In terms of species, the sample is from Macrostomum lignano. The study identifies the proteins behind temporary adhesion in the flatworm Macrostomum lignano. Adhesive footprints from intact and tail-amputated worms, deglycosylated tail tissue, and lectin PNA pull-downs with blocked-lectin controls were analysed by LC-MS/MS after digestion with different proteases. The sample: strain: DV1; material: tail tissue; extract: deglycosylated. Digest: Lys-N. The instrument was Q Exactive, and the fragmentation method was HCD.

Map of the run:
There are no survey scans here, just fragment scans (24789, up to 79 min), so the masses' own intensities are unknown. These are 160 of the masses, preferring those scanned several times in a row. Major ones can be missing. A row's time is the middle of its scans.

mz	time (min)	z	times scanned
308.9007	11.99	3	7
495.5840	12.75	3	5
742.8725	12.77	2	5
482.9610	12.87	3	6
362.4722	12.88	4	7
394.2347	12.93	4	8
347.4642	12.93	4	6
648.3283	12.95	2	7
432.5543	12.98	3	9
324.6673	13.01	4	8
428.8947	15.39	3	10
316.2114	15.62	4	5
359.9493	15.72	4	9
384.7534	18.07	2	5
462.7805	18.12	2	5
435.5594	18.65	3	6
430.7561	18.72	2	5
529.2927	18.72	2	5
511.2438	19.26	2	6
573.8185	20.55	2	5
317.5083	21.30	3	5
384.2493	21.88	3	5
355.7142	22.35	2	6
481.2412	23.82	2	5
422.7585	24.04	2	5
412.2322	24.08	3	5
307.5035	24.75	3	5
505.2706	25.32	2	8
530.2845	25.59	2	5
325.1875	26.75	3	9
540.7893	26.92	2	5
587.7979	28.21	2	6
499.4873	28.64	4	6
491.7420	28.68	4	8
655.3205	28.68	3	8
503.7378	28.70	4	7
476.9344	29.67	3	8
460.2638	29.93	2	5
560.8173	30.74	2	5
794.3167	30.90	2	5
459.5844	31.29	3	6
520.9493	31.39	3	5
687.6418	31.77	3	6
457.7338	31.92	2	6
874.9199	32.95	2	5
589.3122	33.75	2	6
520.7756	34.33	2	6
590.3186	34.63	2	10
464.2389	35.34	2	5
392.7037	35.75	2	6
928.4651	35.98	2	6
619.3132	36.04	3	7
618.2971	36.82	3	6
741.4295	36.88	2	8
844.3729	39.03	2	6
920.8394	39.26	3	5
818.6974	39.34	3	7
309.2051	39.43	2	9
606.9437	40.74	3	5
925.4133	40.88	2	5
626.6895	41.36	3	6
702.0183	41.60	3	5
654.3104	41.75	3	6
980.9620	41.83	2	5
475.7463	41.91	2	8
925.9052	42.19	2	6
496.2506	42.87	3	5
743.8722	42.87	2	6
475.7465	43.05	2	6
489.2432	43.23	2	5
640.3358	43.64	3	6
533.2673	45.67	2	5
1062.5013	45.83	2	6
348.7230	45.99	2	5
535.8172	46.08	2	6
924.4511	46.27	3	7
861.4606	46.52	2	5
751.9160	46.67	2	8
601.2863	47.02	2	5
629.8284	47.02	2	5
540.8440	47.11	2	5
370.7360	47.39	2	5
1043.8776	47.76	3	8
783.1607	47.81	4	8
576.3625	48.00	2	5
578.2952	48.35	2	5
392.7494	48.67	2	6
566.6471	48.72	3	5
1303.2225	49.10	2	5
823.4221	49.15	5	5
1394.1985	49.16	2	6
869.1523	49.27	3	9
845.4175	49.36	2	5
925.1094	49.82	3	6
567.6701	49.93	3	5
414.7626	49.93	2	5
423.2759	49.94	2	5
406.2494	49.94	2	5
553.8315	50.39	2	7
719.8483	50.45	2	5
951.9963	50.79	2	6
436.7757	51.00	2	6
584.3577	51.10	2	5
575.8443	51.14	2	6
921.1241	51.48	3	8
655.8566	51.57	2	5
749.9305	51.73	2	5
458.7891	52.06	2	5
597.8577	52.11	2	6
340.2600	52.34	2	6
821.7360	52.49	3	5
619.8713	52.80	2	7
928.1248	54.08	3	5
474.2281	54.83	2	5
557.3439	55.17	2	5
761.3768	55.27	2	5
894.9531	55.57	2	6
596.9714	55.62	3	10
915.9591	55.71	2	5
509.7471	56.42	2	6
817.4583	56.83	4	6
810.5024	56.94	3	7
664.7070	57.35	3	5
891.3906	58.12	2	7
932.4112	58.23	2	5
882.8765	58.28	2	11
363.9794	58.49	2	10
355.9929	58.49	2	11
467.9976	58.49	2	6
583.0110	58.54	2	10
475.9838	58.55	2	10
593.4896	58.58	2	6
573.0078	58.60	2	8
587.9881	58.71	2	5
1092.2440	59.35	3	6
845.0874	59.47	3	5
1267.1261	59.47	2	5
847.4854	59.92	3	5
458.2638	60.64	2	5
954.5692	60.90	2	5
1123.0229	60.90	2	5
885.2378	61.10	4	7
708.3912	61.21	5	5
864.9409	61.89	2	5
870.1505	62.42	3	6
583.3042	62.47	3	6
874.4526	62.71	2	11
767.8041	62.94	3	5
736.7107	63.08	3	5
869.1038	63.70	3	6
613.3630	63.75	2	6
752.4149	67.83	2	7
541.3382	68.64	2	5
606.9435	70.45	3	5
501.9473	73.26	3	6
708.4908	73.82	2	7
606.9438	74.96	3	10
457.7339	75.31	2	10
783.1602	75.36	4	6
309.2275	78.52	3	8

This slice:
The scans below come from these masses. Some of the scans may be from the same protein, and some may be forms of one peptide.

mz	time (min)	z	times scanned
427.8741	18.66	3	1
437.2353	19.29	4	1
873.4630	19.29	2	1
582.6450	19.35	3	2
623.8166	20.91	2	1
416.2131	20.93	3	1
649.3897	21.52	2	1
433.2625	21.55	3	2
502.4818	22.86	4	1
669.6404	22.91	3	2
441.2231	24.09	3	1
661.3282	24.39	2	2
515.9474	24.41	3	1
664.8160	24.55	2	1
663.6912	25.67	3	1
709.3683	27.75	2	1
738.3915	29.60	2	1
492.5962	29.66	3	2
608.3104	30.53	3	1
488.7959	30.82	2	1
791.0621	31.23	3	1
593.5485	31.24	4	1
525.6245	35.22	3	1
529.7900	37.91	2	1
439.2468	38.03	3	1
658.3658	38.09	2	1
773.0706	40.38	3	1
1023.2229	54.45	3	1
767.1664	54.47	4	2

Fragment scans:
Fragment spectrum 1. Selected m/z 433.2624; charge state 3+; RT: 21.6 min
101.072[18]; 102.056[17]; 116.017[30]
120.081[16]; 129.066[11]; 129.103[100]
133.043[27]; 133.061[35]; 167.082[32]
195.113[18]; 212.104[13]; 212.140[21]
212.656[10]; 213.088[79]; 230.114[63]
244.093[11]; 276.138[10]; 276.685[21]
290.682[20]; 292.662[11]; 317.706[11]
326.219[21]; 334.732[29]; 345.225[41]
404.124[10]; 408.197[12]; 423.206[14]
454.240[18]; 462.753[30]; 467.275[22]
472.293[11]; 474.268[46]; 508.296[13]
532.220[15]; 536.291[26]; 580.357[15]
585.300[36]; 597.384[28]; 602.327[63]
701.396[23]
Best match: KRALQVQELRG [high, 90%]
From: Rootletin (BOX15_Mlig001435g3, A0A267F2Q1)
What each peak is:
- y5, 602.327
- y4, 474.268
- y3, 345.225
- y5-NH3, 585.300
- b5, 597.384
- y6, 701.396
- b5-NH3²⁺, 290.682
- immonium Q, 101.072
- immonium E, 102.056
- b5-NH3, 580.357
- y5-H2O²⁺, 292.662

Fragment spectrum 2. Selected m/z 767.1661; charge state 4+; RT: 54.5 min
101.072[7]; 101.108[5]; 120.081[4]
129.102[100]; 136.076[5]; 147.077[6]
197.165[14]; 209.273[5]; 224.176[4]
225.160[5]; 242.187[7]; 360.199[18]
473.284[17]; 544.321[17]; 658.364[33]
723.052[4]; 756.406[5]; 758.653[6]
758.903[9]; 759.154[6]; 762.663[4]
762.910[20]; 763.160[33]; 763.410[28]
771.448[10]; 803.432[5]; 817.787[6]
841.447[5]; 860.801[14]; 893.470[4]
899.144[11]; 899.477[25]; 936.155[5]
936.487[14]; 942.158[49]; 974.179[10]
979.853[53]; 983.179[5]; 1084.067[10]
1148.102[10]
Best match: KLEDELQSINRERLELAEQLNAIGRQ [high, 90%]
From: Rootletin (BOX15_Mlig001435g3, A0A267F2Q1)
What each peak is:
- y25³⁺, 979.853
- y24³⁺, 942.158
- prec-NH3⁴⁺ isotope, 763.160
- y6, 658.364
- prec-NH3⁴⁺ 2nd isotope, 763.410
- y23³⁺ isotope, 899.477
- prec-NH3⁴⁺, 762.910
- y3, 360.199
- y5, 544.321
- y4, 473.284
- y22³⁺, 860.801
- y23³⁺, 899.144
- y7, 771.448
- b19²⁺, 1148.102
- b18²⁺, 1084.067
- b2, 242.187
- immonium Q, 101.072
- y21³⁺, 817.787
- y1, 147.077
- a1, 101.108
- b21³⁺, 841.447
- b2-NH3, 225.160
- b20³⁺, 803.432
- b2-H2O, 224.176
- b18³⁺, 723.052
- prec-H2O⁴⁺, 762.663

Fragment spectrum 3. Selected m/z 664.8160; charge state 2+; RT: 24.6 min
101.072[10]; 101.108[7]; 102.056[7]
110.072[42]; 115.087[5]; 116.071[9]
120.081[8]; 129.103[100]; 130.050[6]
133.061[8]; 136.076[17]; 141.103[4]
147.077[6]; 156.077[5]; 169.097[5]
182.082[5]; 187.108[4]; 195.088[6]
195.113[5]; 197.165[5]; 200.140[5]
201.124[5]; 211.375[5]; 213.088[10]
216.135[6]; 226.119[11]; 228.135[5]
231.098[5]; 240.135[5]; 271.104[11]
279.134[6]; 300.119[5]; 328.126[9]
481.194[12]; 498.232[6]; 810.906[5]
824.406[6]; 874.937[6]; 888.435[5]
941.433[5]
Best match: KMQSLNEGLGHD [high, 90%]
From: Rootletin (BOX15_Mlig001435g3, A0A267F2Q1)
What each peak is:
- immonium H, 110.072
- y2, 271.104
- immonium Q, 101.072
- y3, 328.126
- immonium E, 102.056
- a1, 101.108
- y5, 498.232
- int(GLG), 228.135
- y9, 941.433

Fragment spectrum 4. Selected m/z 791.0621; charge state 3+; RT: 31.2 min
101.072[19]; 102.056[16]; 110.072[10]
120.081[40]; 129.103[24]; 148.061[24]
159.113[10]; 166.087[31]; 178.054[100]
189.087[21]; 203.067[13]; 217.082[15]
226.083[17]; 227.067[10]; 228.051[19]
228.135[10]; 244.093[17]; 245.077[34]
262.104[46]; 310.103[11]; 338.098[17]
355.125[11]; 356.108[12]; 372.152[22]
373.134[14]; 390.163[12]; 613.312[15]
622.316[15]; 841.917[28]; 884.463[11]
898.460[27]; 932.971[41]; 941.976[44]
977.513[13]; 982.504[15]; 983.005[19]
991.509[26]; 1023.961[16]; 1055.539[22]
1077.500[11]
Best match: KFEAHQADLSGRVNELSVQNE [high, 90%]
From: Rootletin (BOX15_Mlig001435g3, A0A267F2Q1)
What each peak is:
- y2, 262.104
- b17²⁺, 941.976
- b17-H2O²⁺, 932.971
- immonium F, 120.081
- y2-NH3, 245.077
- b15²⁺, 841.917
- b16²⁺, 898.460
- b18²⁺, 991.509
- y1, 148.061
- y3-H2O, 372.152
- b19²⁺, 1055.539
- immonium Q, 101.072
- b18-NH3²⁺, 983.005
- y2-H2O, 244.093
- immonium E, 102.056
- b5, 613.312
- b18-H2O²⁺, 982.504
- y3-NH3, 373.134
- y3, 390.163
- int(VQ), 228.135
- immonium H, 110.072

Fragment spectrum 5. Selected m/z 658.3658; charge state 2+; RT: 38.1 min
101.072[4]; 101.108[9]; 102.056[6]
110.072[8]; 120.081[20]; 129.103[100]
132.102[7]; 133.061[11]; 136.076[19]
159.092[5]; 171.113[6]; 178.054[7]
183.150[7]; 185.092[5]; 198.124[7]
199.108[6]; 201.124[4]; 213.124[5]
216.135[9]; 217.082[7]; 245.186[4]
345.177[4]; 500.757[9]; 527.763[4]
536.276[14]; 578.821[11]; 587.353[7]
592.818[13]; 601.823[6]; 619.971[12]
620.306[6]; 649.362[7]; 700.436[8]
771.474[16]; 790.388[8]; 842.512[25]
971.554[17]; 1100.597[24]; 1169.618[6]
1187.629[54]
Best match: KSEEAALRDALL [very high, 99%]
From: Rootletin (BOX15_Mlig001435g3, A0A267F2Q1)
What each peak is:
- y11, 1187.629
- y8, 842.512
- y10, 1100.597
- y9, 971.554
- y7, 771.474
- b10²⁺, 536.276
- b11²⁺, 592.818
- a1, 101.108
- b2, 216.135
- b9²⁺, 500.757
- y6, 700.436
- y1, 132.102
- prec-H2O²⁺, 649.362
- int(SE), 217.082
- b2-H2O, 198.124
- y5, 587.353
- immonium E, 102.056
- y11-H2O, 1169.618
- b2-NH3, 199.108
- b10-NH3²⁺, 527.763
- b3, 345.177
- y2, 245.186

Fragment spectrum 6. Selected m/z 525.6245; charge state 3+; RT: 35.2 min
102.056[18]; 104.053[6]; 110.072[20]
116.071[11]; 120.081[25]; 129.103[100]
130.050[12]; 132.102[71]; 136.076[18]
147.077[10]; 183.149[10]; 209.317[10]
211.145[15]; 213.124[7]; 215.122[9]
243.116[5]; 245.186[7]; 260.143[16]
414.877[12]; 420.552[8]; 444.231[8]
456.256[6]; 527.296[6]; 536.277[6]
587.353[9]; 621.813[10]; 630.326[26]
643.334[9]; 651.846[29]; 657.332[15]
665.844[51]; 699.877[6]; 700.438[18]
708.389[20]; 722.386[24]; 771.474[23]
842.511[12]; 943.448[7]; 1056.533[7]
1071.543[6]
Compared with scan 5, this peptide measures about 259.13 Da heavier. Shared peaks include that scan's y1, y2, y5, y6, y7 and y8. Moved by the same mass, divided by the ion's charge: that scan's b9²⁺ to 630.326 (b11²⁺ here), b10²⁺ to 665.844 (b12²⁺ here), b11²⁺ to 722.386 (b13²⁺ here).
Best match: KMKSEEAALRDALL [very high, 99%]
From: Rootletin (BOX15_Mlig001435g3, A0A267F2Q1)
What each peak is:
- y1, 132.102
- b12²⁺, 665.844
- b11²⁺, 630.326
- b13²⁺, 722.386
- y7, 771.474
- y6, 700.438
- immonium E, 102.056
- b2, 260.143
- b12-NH3²⁺, 657.332
- y8, 842.511
- b11-NH3²⁺, 621.813
- y5, 587.353
- y2, 245.186
- immonium M, 104.053
- int(ALRD), 456.256
- b2-NH3, 243.116

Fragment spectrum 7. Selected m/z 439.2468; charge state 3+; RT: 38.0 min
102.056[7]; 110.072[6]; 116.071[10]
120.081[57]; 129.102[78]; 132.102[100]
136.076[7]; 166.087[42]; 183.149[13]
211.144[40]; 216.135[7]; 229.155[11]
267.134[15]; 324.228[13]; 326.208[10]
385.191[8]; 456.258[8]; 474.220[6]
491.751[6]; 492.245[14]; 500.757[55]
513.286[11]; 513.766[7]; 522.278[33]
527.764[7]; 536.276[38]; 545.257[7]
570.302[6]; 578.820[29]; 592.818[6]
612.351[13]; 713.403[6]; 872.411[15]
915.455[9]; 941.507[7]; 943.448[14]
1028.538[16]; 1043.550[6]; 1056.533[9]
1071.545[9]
The same neutral mass as scan 5, at another charge and at about the same time. Shared peaks include scan 5's b2, b9²⁺, b10²⁺, b11²⁺ and y1.
Best match: KSEEAALRDALL [very high, 99%]
From: Rootletin (BOX15_Mlig001435g3, A0A267F2Q1)
What each peak is:
- y1, 132.102
- b9²⁺, 500.757
- b10²⁺, 536.276
- b9-NH3²⁺, 492.245
- b10, 1071.545
- int(ALRD), 456.258
- b2, 216.135
- b10-NH3²⁺, 527.764
- b5, 545.257
- immonium E, 102.056
- a10, 1043.550
- b11²⁺, 592.818
- b4, 474.220
- b9-H2O²⁺, 491.751

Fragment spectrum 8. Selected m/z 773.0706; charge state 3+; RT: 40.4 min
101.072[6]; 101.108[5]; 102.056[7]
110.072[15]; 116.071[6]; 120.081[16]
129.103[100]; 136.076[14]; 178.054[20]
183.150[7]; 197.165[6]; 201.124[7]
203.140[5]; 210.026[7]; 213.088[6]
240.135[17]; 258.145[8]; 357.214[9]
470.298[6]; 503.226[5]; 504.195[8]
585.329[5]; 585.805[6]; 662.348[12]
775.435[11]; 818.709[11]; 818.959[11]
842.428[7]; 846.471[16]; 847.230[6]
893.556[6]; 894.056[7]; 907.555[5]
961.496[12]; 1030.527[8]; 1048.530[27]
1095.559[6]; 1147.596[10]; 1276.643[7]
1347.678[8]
Best match: KEVLDQEKAEVSDALSRSELA [very high, 99%]
From: Rootletin (BOX15_Mlig001435g3, A0A267F2Q1)
What each peak is:
- y10, 1048.530
- b2-H2O, 240.135
- y8, 846.471
- y6, 662.348
- y9, 961.496
- y7, 775.435
- y11, 1147.596
- b3, 357.214
- y13, 1347.678
- b2, 258.145
- y19²⁺, 1030.527
- immonium E, 102.056
- y12, 1276.643
- b7, 842.428
- b10²⁺, 585.805
- immonium Q, 101.072
- b4, 470.298
- b5, 585.329
- y2, 203.140
- a1, 101.108

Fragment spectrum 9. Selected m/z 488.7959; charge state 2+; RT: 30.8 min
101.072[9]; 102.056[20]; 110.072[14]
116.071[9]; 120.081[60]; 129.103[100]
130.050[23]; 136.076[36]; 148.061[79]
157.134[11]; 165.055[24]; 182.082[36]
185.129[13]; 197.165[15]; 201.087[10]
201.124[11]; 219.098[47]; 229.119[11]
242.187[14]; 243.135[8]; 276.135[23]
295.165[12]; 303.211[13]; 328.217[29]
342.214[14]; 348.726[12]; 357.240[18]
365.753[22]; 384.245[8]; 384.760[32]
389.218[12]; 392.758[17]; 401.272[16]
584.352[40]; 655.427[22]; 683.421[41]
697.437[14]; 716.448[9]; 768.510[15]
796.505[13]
Best match: KLKFQLAE [high, 90%]
From: Rootletin (BOX15_Mlig001435g3, A0A267F2Q1)
What each peak is:
- y1, 148.061
- immonium F, 120.081
- y2, 219.098
- y1-H2O, 130.050
- immonium E, 102.056
- b2, 242.187
- int(FQL), 389.218
- y2-H2O, 201.087
- immonium Q, 101.072

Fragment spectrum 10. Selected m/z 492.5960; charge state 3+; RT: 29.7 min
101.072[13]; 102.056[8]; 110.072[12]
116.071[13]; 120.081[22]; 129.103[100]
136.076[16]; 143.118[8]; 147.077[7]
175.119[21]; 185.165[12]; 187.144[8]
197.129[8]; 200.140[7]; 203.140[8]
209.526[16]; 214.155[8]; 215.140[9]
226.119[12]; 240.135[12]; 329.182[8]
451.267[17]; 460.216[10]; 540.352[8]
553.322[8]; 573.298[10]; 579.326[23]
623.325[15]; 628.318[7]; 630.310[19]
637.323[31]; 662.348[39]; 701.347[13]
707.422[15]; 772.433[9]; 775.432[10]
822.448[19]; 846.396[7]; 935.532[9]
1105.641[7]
Relative to scan 8, this peptide measures about 841.42 Da lighter. Shared peaks include that scan's y2, y6 and y7.
Best match: KAEVSDALSRSELA [high, 90%]
From: Rootletin (BOX15_Mlig001435g3, A0A267F2Q1)
What each peak is:
- y6, 662.348
- b12²⁺, 637.323
- b6, 630.310
- b7, 701.347
- y7, 775.432
- int(SRSE), 460.216
- y2, 203.140
- b3, 329.182
- immonium E, 102.056
- b2, 200.140
- b12-H2O²⁺, 628.318

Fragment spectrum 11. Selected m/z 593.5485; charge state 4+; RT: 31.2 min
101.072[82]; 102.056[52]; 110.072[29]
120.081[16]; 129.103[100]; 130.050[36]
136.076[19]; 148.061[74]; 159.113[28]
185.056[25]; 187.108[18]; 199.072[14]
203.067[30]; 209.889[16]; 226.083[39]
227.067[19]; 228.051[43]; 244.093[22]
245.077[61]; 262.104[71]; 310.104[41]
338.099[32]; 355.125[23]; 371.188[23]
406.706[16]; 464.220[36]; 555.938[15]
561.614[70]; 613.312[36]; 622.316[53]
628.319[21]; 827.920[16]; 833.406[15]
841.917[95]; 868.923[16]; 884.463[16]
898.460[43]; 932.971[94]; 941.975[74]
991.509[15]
Same neutral mass as scan 4, in a different charge state and at about the same time. Shared peaks include scan 4's b5, b15²⁺, b16²⁺, b17²⁺, b18²⁺, y1 and y2.
Best match: KFEAHQADLSGRVNELSVQNE [very high, 99%]
From: Rootletin (BOX15_Mlig001435g3, A0A267F2Q1)
What each peak is:
- b15²⁺, 841.917
- b17-H2O²⁺, 932.971
- immonium Q, 101.072
- b17²⁺, 941.975
- y1, 148.061
- y2, 262.104
- b15³⁺, 561.614
- y2-NH3, 245.077
- immonium E, 102.056
- b16²⁺, 898.460
- b8²⁺, 464.220
- b5, 613.312
- y1-H2O, 130.050
- immonium H, 110.072
- int(SV-CO), 159.113
- b6²⁺, 371.188
- y2-H2O, 244.093
- b17³⁺, 628.319
- int(SV), 187.108
- immonium F, 120.081
- b7²⁺, 406.706
- b15-NH3²⁺, 833.406
- b18²⁺, 991.509

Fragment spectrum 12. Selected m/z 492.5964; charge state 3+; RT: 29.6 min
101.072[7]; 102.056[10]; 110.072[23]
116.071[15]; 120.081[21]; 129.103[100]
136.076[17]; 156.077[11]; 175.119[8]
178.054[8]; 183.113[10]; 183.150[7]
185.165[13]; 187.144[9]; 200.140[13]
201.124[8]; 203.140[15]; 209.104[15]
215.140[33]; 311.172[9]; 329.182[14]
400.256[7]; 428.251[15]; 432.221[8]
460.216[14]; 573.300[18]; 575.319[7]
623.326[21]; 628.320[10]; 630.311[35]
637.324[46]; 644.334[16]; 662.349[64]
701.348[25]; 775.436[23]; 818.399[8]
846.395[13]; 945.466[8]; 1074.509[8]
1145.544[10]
Same precursor as scan 10 and at about the same time. The peaks in common include scan 10's b2, b3, b6, b7, b12²⁺, y2, y6 and y7.
Best match: KAEVSDALSRSELA [very high, 99%]
From: Rootletin (BOX15_Mlig001435g3, A0A267F2Q1)
What each peak is:
- y6, 662.349
- b12²⁺, 637.324
- b6, 630.311
- b7, 701.348
- y7, 775.436
- y6-H2O, 644.334
- y2, 203.140
- b4, 428.251
- int(SRSE), 460.216
- b3, 329.182
- b2, 200.140
- b12-H2O²⁺, 628.320
- b2-NH3, 183.113
- immonium E, 102.056
- b3-H2O, 311.172
- int(LS), 201.124
- a4, 400.256
- y5, 575.319

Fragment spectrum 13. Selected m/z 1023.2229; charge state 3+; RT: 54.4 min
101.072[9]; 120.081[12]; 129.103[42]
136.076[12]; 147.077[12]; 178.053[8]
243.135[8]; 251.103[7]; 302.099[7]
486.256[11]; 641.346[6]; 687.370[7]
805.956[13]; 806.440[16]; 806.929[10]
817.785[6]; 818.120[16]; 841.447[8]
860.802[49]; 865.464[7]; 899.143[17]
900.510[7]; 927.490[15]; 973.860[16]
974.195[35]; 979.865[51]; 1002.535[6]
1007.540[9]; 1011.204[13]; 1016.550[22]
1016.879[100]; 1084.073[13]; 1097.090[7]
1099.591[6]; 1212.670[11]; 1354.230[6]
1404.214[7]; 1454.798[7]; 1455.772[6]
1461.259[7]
Best match: KLEDELQSINRERLELAEQLNAIGRQ at M+2 [high, 90%]
From: Rootletin (BOX15_Mlig001435g3, A0A267F2Q1)
What each peak is:
- prec-NH3³⁺, 1016.879
- prec-H2O³⁺, 1016.550
- y23³⁺, 899.143
- b15²⁺, 927.490
- y14²⁺, 805.956
- b18²⁺, 1084.073
- y1, 147.077
- b4, 486.256
- y11, 1212.670
- immonium Q, 101.072
- int(LE), 243.135
- y19-NH3²⁺, 1097.090
- y13, 1454.798
- y24-NH3²⁺, 1404.214
- y10, 1099.591

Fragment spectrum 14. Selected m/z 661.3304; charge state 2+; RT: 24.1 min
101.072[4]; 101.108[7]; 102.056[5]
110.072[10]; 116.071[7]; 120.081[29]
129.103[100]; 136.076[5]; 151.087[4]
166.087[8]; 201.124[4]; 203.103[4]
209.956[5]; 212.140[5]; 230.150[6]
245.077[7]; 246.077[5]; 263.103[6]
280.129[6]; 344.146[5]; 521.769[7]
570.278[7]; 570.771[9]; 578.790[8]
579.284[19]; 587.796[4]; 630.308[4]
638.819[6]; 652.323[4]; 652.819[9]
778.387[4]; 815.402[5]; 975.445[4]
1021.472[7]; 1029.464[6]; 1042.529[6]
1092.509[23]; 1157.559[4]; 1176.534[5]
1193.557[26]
Best match: KTANERDLNNF [very high, 99%]
From: Rootletin (BOX15_Mlig001435g3, A0A267F2Q1)
What each peak is:
- immonium F, 120.081
- y10, 1193.557
- y9, 1092.509
- prec-NH3²⁺, 652.819
- b10²⁺, 578.790
- y1, 166.087
- b9²⁺, 521.769
- y8, 1021.472
- a1, 101.108
- b10-NH3²⁺, 570.278
- b9, 1042.529
- y2-NH3, 263.103
- y2, 280.129
- b2, 230.150
- immonium E, 102.056
- y10-NH3, 1176.534
- b2-H2O, 212.140
- b7, 815.402
- y6, 778.387
- prec-H2O²⁺, 652.323

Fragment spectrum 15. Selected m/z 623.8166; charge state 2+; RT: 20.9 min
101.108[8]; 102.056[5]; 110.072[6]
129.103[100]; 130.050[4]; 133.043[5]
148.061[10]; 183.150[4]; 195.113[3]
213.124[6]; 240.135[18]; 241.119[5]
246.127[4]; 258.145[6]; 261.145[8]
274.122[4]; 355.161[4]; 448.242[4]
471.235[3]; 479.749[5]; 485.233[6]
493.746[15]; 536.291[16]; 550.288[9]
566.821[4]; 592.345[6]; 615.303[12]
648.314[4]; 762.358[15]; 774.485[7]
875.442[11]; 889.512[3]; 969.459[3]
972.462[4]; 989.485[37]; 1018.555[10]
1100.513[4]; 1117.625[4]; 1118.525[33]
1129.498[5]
Best match: KENLNRAC[+57.0215]LE [very high, 99%]
From: Rootletin (BOX15_Mlig001435g3, A0A267F2Q1)
What each peak is:
- y8, 989.485
- y9, 1118.525
- b2-H2O, 240.135
- b8²⁺, 493.746
- y6, 762.358
- prec-NH3²⁺, 615.303
- y7, 875.442
- y1, 148.061
- b9²⁺, 550.288
- y2, 261.145
- a1, 101.108
- b8-NH3²⁺, 485.233
- b2, 258.145
- immonium C(cam), 133.043
- immonium E, 102.056
- b2-NH3, 241.119
- b3-NH3, 355.161
- int(C[+57.0215]L-CO), 246.127
- y9-H2O, 1100.513
- y5, 648.314
- y8-NH3, 972.462
- int(C[+57.0215]L), 274.122
- y1-H2O, 130.050
- b8-NH3, 969.459

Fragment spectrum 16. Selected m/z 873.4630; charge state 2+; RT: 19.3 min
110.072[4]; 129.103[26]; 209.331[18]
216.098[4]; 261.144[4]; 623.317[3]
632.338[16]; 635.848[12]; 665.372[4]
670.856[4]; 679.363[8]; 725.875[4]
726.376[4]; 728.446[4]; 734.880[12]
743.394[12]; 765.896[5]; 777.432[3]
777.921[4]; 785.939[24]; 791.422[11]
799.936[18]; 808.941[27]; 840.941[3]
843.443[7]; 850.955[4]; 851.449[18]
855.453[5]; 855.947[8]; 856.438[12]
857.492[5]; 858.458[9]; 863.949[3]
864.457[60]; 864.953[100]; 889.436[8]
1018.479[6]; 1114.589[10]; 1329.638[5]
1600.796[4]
Best match: KSALTAREQERSQLE [very high, 99%]
From: Rootletin (BOX15_Mlig001435g3, A0A267F2Q1)
What each peak is:
- prec-NH3²⁺, 864.953
- prec-H2O²⁺, 864.457
- b14²⁺, 799.936
- y5, 632.338
- b13-NH3²⁺, 734.880
- b11²⁺, 635.848
- b13²⁺, 743.394
- b14-NH3²⁺, 791.422
- b10, 1114.589
- y7, 889.436
- b12²⁺, 679.363
- y8, 1018.479
- y11-NH3, 1329.638
- y13²⁺, 765.896
- b8, 857.492
- b12-NH3²⁺, 670.856
- b7, 728.446
- int(SQ), 216.098
- y2, 261.144
- y14-NH3, 1600.796
- y10²⁺, 623.317

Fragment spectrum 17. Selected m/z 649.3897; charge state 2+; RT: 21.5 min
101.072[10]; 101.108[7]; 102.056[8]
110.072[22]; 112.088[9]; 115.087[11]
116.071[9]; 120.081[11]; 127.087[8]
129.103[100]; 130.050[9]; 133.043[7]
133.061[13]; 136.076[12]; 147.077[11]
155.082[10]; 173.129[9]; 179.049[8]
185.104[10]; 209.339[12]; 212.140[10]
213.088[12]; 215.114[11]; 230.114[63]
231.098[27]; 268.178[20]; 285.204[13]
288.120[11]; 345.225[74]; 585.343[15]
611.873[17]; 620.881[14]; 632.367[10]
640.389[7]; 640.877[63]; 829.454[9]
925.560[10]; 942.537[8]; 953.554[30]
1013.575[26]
Best match: KRALQVQELRG [very high, 99%]
From: Rootletin (BOX15_Mlig001435g3, A0A267F2Q1)
What each peak is:
- y3, 345.225
- prec-NH3²⁺, 640.877
- b8, 953.554
- y9, 1013.575
- b2-NH3, 268.178
- b10²⁺, 611.873
- y10²⁺, 585.343
- b2, 285.204
- y2-NH3, 215.114
- immonium Q, 101.072
- a8, 925.560
- immonium R-NH3, 112.088
- y7, 829.454
- y8, 942.537
- immonium E, 102.056
- prec-H2O²⁺, 640.389
- a1, 101.108

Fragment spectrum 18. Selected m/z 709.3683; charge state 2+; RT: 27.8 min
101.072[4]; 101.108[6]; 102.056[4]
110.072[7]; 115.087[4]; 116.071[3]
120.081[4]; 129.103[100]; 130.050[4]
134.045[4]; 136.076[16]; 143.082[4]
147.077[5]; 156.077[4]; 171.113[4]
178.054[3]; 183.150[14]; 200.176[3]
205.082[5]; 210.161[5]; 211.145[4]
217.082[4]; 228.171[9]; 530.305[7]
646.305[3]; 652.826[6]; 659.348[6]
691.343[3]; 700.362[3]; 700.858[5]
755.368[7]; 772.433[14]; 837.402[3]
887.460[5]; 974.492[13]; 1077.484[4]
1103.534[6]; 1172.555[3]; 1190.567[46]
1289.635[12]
Best match: KVSESDLENQRL [very high, 99%]
From: Rootletin (BOX15_Mlig001435g3, A0A267F2Q1)
What each peak is:
- y10, 1190.567
- y6, 772.433
- y8, 974.492
- y11, 1289.635
- b2, 228.171
- y4, 530.305
- y5, 659.348
- y9, 1103.534
- a1, 101.108
- y7, 887.460
- b2-H2O, 210.161
- prec-NH3²⁺, 700.858
- b2-NH3, 211.145
- immonium Q, 101.072
- immonium E, 102.056
- int(SE), 217.082
- b6, 646.305
- prec-H2O²⁺, 700.362
- a2, 200.176
- y10-H2O, 1172.555

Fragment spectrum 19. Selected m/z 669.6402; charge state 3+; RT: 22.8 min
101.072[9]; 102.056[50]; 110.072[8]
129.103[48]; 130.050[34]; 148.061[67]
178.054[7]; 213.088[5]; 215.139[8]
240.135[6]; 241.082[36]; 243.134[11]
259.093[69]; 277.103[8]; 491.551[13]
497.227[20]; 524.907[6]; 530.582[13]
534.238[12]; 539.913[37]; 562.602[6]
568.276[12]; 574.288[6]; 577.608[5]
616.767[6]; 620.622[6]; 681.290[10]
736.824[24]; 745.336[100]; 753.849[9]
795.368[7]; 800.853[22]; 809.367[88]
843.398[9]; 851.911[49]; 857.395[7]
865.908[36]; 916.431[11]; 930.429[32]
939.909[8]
Best match: KENERC[+57.0215]QRC[+57.0215]IDQLEE [high, 90%]
From: Rootletin (BOX15_Mlig001435g3, A0A267F2Q1)
What each peak is:
- b11²⁺, 745.336
- b12²⁺, 809.367
- y2-H2O, 259.093
- y1, 148.061
- immonium E, 102.056
- b13²⁺, 865.908
- y1-H2O, 130.050
- b14²⁺, 930.429
- b11-NH3²⁺, 736.824
- b12-NH3²⁺, 800.853
- int(LE), 243.134
- immonium Q, 101.072
- y11²⁺, 753.849
- int(LE-CO), 215.139
- y14²⁺, 939.909
- y2, 277.103
- b13-NH3²⁺, 857.395
- b2-H2O, 240.135

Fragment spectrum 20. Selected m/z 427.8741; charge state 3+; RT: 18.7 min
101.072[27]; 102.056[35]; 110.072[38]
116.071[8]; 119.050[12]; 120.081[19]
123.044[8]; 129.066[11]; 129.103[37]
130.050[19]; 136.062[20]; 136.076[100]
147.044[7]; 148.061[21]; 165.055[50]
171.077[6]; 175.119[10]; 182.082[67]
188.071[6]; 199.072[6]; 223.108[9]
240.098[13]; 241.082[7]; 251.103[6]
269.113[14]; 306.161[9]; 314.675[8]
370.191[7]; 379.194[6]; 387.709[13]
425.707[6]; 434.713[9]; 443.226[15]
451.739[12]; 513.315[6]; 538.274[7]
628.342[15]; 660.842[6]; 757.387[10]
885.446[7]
Best match: KRLDDEQQSY [very high, 99%]
From: Rootletin (BOX15_Mlig001435g3, A0A267F2Q1)
What each peak is:
- immonium Y, 136.076
- y1, 182.082
- immonium E, 102.056
- immonium Q, 101.072
- b5, 628.342
- b7²⁺, 443.226
- y2, 269.113
- b6, 757.387
- b5-NH3²⁺, 306.161
- b7-NH3²⁺, 434.713
- b5²⁺, 314.675
- b6-H2O²⁺, 370.191
- b7, 885.446
- b4, 513.315
- y2-H2O, 251.103
- b6²⁺, 379.194

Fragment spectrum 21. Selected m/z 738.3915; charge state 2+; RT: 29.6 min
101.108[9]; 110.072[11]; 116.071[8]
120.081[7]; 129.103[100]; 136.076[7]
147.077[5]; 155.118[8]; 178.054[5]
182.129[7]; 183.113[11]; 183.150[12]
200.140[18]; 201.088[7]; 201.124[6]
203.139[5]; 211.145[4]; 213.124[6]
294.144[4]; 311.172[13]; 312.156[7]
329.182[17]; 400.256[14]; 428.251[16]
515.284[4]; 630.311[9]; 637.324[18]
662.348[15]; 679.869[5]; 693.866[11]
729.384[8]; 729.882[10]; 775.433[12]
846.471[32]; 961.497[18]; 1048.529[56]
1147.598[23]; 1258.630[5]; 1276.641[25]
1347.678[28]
The same neutral mass as scan 12, in a different charge state and at about the same time. Recurring here: that scan's b2, b3, b4, b6, b12²⁺, y2, y6 and y7.
Best match: KAEVSDALSRSELA [very high, 99%]
From: Rootletin (BOX15_Mlig001435g3, A0A267F2Q1)
What each peak is:
- y10, 1048.529
- y8, 846.471
- y13, 1347.678
- y12, 1276.641
- y11, 1147.598
- b12²⁺, 637.324
- b2, 200.140
- y9, 961.497
- b3, 329.182
- b4, 428.251
- y6, 662.348
- a4, 400.256
- b3-H2O, 311.172
- y7, 775.433
- b13²⁺, 693.866
- b2-NH3, 183.113
- prec-NH3²⁺, 729.882
- a1, 101.108
- b6, 630.311
- prec-H2O²⁺, 729.384
- b3-NH3, 312.156
- b2-H2O, 182.129
- int(AE), 201.088
- int(LS), 201.124
- y2, 203.139
- y12-H2O, 1258.630
- b5, 515.284

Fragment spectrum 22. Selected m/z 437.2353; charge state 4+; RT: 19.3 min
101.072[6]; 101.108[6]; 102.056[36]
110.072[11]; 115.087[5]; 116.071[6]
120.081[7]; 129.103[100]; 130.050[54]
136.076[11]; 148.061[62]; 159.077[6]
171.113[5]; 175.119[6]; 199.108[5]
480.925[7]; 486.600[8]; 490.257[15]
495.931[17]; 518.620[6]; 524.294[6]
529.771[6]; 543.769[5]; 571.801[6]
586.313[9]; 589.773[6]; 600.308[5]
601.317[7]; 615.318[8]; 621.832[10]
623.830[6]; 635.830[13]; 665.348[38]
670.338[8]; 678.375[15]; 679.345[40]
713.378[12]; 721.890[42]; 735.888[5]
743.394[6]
Best match: KSALTAREQERSQLE [low, 50%]; alternatively SALTAREQERSQLEK [very low, 5%]
From: Rootletin (BOX15_Mlig001435g3, A0A267F2Q1), if the peptide is right
What each peak is under the best match:
- y1, 148.061
- y1-H2O, 130.050
- immonium E, 102.056
- b13³⁺, 495.931
- y5-NH3, 615.318
- immonium Q, 101.072
- b13²⁺, 743.394
- a1, 101.108
- b2-NH3, 199.108

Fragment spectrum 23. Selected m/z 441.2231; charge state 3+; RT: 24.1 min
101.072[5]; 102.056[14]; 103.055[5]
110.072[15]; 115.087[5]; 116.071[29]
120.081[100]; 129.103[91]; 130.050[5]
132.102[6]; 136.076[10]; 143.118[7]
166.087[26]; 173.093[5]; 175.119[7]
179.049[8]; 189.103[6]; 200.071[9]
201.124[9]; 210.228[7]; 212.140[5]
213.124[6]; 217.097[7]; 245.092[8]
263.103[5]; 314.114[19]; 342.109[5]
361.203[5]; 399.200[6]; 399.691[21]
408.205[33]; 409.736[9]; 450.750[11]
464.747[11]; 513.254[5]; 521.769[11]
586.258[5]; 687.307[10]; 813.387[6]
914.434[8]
Best match: KTANERDLNNF [high, 90%]
From: Rootletin (BOX15_Mlig001435g3, A0A267F2Q1)
What each peak is:
- immonium F, 120.081
- b7²⁺, 408.205
- y1, 166.087
- b7-NH3²⁺, 399.691
- immonium E, 102.056
- b8²⁺, 464.747
- b9²⁺, 521.769
- b7-H2O²⁺, 399.200
- b2-NH3, 213.124
- b9-NH3²⁺, 513.254
- y2-NH3, 263.103
- b2-H2O, 212.140
- int(TA), 173.093

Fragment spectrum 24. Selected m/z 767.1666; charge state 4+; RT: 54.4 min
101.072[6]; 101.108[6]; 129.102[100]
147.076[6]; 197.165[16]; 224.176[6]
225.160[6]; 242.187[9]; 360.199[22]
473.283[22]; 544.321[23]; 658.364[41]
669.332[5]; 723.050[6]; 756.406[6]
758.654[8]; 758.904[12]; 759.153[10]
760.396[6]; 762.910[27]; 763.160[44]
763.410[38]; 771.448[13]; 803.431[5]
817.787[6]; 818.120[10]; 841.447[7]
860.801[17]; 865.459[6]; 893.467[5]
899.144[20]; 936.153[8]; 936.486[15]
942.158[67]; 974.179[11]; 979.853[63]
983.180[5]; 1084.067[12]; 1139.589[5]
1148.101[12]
Same precursor as scan 2 and at about the same time. Shared peaks include that scan's y5, y6, y7, y21³⁺, y22³⁺, y23³⁺, y24³⁺ and y25³⁺.
Best match: KLEDELQSINRERLELAEQLNAIGRQ [high, 90%]
From: Rootletin (BOX15_Mlig001435g3, A0A267F2Q1)
What each peak is:
- y24³⁺, 942.158
- y25³⁺, 979.853
- prec-NH3⁴⁺ isotope, 763.160
- y6, 658.364
- prec-NH3⁴⁺ 2nd isotope, 763.410
- prec-NH3⁴⁺, 762.910
- y5, 544.321
- y3, 360.199
- y4, 473.283
- y23³⁺, 899.144
- y22³⁺, 860.801
- y7, 771.448
- b18²⁺, 1084.067
- b19²⁺, 1148.101
- y21³⁺ isotope, 818.120
- b2, 242.187
- b21³⁺, 841.447
- immonium Q, 101.072
- y21³⁺, 817.787
- b18³⁺, 723.050
- a1, 101.108
- b2-NH3, 225.160
- b2-H2O, 224.176
- y1, 147.076
- b19-NH3²⁺, 1139.589
- b20³⁺, 803.431

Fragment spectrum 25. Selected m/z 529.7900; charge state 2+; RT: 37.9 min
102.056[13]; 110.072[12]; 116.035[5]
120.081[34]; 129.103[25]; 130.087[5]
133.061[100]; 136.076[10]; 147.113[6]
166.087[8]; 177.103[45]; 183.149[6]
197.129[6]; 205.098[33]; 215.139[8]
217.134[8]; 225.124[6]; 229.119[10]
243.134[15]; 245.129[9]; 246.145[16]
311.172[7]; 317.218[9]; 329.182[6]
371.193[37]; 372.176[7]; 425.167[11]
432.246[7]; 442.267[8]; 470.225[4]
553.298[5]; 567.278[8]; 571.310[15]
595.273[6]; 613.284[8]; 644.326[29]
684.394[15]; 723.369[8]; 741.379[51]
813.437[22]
Best match: KAELELELN [very high, 99%]
From: Rootletin (BOX15_Mlig001435g3, A0A267F2Q1)
What each peak is:
- y1, 133.061
- b7, 813.437
- y2, 246.145
- b5, 571.310
- b6, 684.394
- immonium E, 102.056
- y2-NH3, 229.119
- b4, 442.267
- int(ELE), 372.176
- b3-H2O, 311.172
- b3, 329.182
- b5-H2O, 553.298
- y1-NH3, 116.035

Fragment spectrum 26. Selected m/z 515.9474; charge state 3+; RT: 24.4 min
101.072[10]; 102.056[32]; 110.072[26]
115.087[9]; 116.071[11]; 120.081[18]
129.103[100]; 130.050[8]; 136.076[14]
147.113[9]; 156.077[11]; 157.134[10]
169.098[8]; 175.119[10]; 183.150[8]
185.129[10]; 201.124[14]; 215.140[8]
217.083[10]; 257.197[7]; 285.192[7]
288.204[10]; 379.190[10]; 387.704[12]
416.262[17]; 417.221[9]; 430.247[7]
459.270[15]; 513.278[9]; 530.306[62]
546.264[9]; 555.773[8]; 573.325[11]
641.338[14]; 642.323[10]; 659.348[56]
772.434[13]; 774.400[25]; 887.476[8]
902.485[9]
Relative to scan 18, the neutral mass is about 128.10 Da heavier. Shared peaks include that scan's y4, y5 and y6. Moved by the same mass: scan 18's b6 to 774.400 (b7 here).
Best match: KKVSESDLENQRL [very high, 99%]
From: Rootletin (BOX15_Mlig001435g3, A0A267F2Q1)
What each peak is:
- b2²⁺, 129.103
- y4, 530.306
- y5, 659.348
- immonium E, 102.056
- b7, 774.400
- y3, 416.262
- y5-H2O, 641.338
- y6, 772.434
- b7²⁺, 387.704
- y5-NH3, 642.323
- int(SE), 217.083
- b7-NH3²⁺, 379.190
- immonium Q, 101.072
- y2, 288.204
- y4-NH3, 513.278
- b2, 257.197

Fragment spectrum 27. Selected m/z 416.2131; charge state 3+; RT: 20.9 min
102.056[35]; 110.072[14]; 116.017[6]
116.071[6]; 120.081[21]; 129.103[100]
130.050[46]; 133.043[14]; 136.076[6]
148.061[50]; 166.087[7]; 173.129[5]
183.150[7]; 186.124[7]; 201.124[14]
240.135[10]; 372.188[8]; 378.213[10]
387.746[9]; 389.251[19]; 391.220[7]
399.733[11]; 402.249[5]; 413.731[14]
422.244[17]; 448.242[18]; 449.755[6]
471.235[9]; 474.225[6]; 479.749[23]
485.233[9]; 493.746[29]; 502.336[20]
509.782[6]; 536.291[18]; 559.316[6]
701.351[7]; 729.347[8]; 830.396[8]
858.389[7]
Best match: KENLNRAC[+57.0215]LE [very high, 99%]
From: Rootletin (BOX15_Mlig001435g3, A0A267F2Q1)
What each peak is:
- y1, 148.061
- y1-H2O, 130.050
- immonium E, 102.056
- b8²⁺, 493.746
- b7²⁺, 413.731
- immonium C(cam), 133.043
- b2-H2O, 240.135
- b6²⁺, 378.213
- b8-NH3²⁺, 485.233
- b3, 372.188

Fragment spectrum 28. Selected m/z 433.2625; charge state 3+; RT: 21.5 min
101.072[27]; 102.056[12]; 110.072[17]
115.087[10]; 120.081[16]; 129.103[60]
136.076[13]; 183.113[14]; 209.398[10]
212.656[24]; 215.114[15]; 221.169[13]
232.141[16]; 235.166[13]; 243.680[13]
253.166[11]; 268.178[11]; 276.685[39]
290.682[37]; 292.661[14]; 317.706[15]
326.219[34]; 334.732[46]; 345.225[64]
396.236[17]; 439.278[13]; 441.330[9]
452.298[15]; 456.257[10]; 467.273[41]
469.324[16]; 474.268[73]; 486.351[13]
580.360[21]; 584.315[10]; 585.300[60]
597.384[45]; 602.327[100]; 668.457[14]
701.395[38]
The same precursor as scan 1 and at about the same time. The peaks in common include that scan's b5, y3, y4, y5 and y6.
Best match: KRALQVQELRG [very high, 99%]
From: Rootletin (BOX15_Mlig001435g3, A0A267F2Q1)
What each peak is:
- y5, 602.327
- y4, 474.268
- y3, 345.225
- y5-NH3, 585.300
- b5, 597.384
- y6, 701.395
- b5-NH3²⁺, 290.682
- immonium Q, 101.072
- b5-NH3, 580.360
- y2, 232.141
- b4, 469.324
- b4-NH3, 452.298
- y2-NH3, 215.114
- y5-H2O²⁺, 292.661
- b4²⁺, 235.166
- immonium E, 102.056
- b2-NH3, 268.178
- y4-H2O, 456.257
- y5-H2O, 584.315
- a4, 441.330

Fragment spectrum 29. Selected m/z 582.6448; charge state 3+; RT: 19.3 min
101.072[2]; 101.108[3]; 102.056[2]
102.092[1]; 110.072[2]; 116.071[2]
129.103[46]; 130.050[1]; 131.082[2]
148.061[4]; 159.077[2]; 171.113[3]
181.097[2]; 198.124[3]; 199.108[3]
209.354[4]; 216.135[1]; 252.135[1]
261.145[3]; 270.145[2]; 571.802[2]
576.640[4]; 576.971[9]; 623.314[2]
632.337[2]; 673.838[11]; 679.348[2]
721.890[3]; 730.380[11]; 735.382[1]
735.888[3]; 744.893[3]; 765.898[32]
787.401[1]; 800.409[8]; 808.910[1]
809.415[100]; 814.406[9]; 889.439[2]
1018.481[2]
Same neutral mass as scan 16, at another charge and at about the same time. The peaks in common include that scan's y2, y5, y7, y8, y10²⁺ and y13²⁺.
Best match: KSALTAREQERSQLE [very high, 99%]
From: Rootletin (BOX15_Mlig001435g3, A0A267F2Q1)
What each peak is:
- y14²⁺, 809.415
- y13²⁺, 765.898
- y12²⁺, 730.380
- y11²⁺, 673.838
- prec-NH3³⁺, 576.971
- y14-H2O²⁺, 800.409
- prec-H2O³⁺, 576.640
- y1, 148.061
- y2, 261.145
- b2-NH3, 199.108
- a1, 101.108
- b2-H2O, 198.124
- y10²⁺, 623.314
- y5, 632.337
- immonium Q, 101.072
- immonium E, 102.056
- int(SA), 159.077
- y7, 889.439
- int(SA-CO), 131.082
- y8, 1018.481
- b3-NH3, 270.145
- y1-H2O, 130.050
- b2, 216.135

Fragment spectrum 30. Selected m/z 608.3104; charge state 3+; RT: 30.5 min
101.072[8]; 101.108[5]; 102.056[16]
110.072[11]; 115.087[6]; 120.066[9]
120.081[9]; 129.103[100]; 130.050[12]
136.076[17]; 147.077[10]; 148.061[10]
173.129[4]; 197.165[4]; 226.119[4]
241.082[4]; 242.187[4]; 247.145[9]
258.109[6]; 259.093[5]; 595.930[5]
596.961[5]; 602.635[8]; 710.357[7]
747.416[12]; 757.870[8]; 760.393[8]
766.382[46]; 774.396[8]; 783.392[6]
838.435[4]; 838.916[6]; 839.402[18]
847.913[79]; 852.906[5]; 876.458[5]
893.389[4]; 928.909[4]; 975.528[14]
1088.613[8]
Best match: KYGIREELLRC[+57.0215]EQE [high, 90%]
From: Rootletin (BOX15_Mlig001435g3, A0A267F2Q1)
What each peak is:
- y13²⁺, 847.913
- y12²⁺, 766.382
- y13-NH3²⁺, 839.402
- immonium Y, 136.076
- immonium E, 102.056
- b6, 747.416
- y1-H2O, 130.050
- y1, 148.061
- immonium Q, 101.072
- y12-NH3²⁺, 757.870
- prec-NH3³⁺, 602.635
- y2-H2O, 258.109
- y13-H2O²⁺, 838.916
- y2-NH3, 259.093
- a1, 101.108
- b7, 876.458
- b13²⁺, 838.435

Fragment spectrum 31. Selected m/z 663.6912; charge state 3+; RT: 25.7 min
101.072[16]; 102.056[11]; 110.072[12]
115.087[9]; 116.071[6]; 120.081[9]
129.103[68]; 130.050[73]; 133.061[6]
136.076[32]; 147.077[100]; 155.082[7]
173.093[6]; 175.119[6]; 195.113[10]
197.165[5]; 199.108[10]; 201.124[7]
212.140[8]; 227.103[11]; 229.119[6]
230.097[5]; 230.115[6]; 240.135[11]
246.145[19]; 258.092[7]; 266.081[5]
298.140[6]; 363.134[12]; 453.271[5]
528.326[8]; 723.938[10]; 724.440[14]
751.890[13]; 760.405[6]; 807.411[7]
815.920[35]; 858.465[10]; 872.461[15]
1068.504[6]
Best match: KLATYQEGQQRQAQLVQ [high, 90%]
From: Rootletin (BOX15_Mlig001435g3, A0A267F2Q1)
What each peak is:
- y1, 147.077
- y1-NH3, 130.050
- b14²⁺, 815.920
- immonium Y, 136.076
- y2, 246.145
- immonium Q, 101.072
- b15²⁺, 872.461
- b13²⁺, 751.890
- immonium E, 102.056
- b14-NH3²⁺, 807.411
- int(AT-H2O), 155.082
- y2-NH3, 229.119
- int(AT), 173.093

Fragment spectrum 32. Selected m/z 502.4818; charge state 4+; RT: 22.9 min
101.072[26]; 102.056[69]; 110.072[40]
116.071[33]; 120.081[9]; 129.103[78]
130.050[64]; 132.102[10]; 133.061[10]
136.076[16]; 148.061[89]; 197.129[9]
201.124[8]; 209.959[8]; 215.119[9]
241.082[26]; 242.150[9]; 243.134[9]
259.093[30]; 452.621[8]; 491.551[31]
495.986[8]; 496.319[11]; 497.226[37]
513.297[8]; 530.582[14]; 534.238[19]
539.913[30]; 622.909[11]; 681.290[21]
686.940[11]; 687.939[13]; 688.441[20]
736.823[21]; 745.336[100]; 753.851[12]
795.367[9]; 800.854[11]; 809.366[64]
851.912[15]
Same neutral mass as scan 19, at another charge and at about the same time. Shared peaks include scan 19's b11²⁺, b12²⁺, y1 and y11²⁺.
Best match: KENERC[+57.0215]QRC[+57.0215]IDQLEE [high, 90%]
From: Rootletin (BOX15_Mlig001435g3, A0A267F2Q1)
What each peak is:
- b11²⁺, 745.336
- y1, 148.061
- immonium E, 102.056
- y1-H2O, 130.050
- b12²⁺, 809.366
- b11³⁺, 497.226
- b12³⁺, 539.913
- y2-H2O, 259.093
- immonium Q, 101.072
- b11-NH3²⁺, 736.823
- y11²⁺, 753.851
- b12-NH3²⁺, 800.854
- int(QL), 242.150
- int(LE), 243.134

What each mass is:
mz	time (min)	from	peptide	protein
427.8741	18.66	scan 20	KRLDDEQQSY	Rootletin (A0A267F2Q1)
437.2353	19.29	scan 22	KSALTAREQERSQLE (uncertain)	Rootletin (A0A267F2Q1), if the peptide is right
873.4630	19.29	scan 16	KSALTAREQERSQLE	Rootletin (A0A267F2Q1)
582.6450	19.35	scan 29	KSALTAREQERSQLE	Rootletin (A0A267F2Q1)
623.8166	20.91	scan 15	KENLNRAC[+57.0215]LE	Rootletin (A0A267F2Q1)
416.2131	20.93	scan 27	KENLNRAC[+57.0215]LE	Rootletin (A0A267F2Q1)
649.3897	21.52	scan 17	KRALQVQELRG	Rootletin (A0A267F2Q1)
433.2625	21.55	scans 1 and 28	KRALQVQELRG	Rootletin (A0A267F2Q1)
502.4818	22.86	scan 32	KENERC[+57.0215]QRC[+57.0215]IDQLEE	Rootletin (A0A267F2Q1)
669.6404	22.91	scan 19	KENERC[+57.0215]QRC[+57.0215]IDQLEE	Rootletin (A0A267F2Q1)
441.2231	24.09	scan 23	KTANERDLNNF	Rootletin (A0A267F2Q1)
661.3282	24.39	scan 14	KTANERDLNNF	Rootletin (A0A267F2Q1)
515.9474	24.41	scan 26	KKVSESDLENQRL	Rootletin (A0A267F2Q1)
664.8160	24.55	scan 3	KMQSLNEGLGHD	Rootletin (A0A267F2Q1)
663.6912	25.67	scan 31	KLATYQEGQQRQAQLVQ	Rootletin (A0A267F2Q1)
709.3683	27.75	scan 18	KVSESDLENQRL	Rootletin (A0A267F2Q1)
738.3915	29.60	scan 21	KAEVSDALSRSELA	Rootletin (A0A267F2Q1)
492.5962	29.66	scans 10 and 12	KAEVSDALSRSELA	Rootletin (A0A267F2Q1)
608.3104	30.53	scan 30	KYGIREELLRC[+57.0215]EQE	Rootletin (A0A267F2Q1)
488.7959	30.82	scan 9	KLKFQLAE	Rootletin (A0A267F2Q1)
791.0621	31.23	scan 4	KFEAHQADLSGRVNELSVQNE	Rootletin (A0A267F2Q1)
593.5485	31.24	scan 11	KFEAHQADLSGRVNELSVQNE	Rootletin (A0A267F2Q1)
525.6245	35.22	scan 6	KMKSEEAALRDALL	Rootletin (A0A267F2Q1)
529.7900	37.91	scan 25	KAELELELN	Rootletin (A0A267F2Q1)
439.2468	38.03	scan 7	KSEEAALRDALL	Rootletin (A0A267F2Q1)
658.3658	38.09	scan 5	KSEEAALRDALL	Rootletin (A0A267F2Q1)
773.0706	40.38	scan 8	KEVLDQEKAEVSDALSRSELA	Rootletin (A0A267F2Q1)
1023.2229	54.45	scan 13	KLEDELQSINRERLELAEQLNAIGRQ at M+2	Rootletin (A0A267F2Q1)
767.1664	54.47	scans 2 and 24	KLEDELQSINRERLELAEQLNAIGRQ	Rootletin (A0A267F2Q1)

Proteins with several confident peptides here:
- Scans 1, 2, 3, 4, 5, 6, 7, 8, 9, 10, 11, 12, 13, 14, 15, 16, 17, 18, 19, 20, 21, 23, 24, 25, 26, 27, 28, 29, 30, 31 and 32: 19 peptides of Rootletin (BOX15_Mlig001435g3, A0A267F2Q1). These scans cover residues 35-44, 47-63, 74-86, 221-231, 291-319, 433-443, 498-512, 562-576, 589-654, 683-696 and 720-745 of its 2032 residues. Scan 22 may belong here too.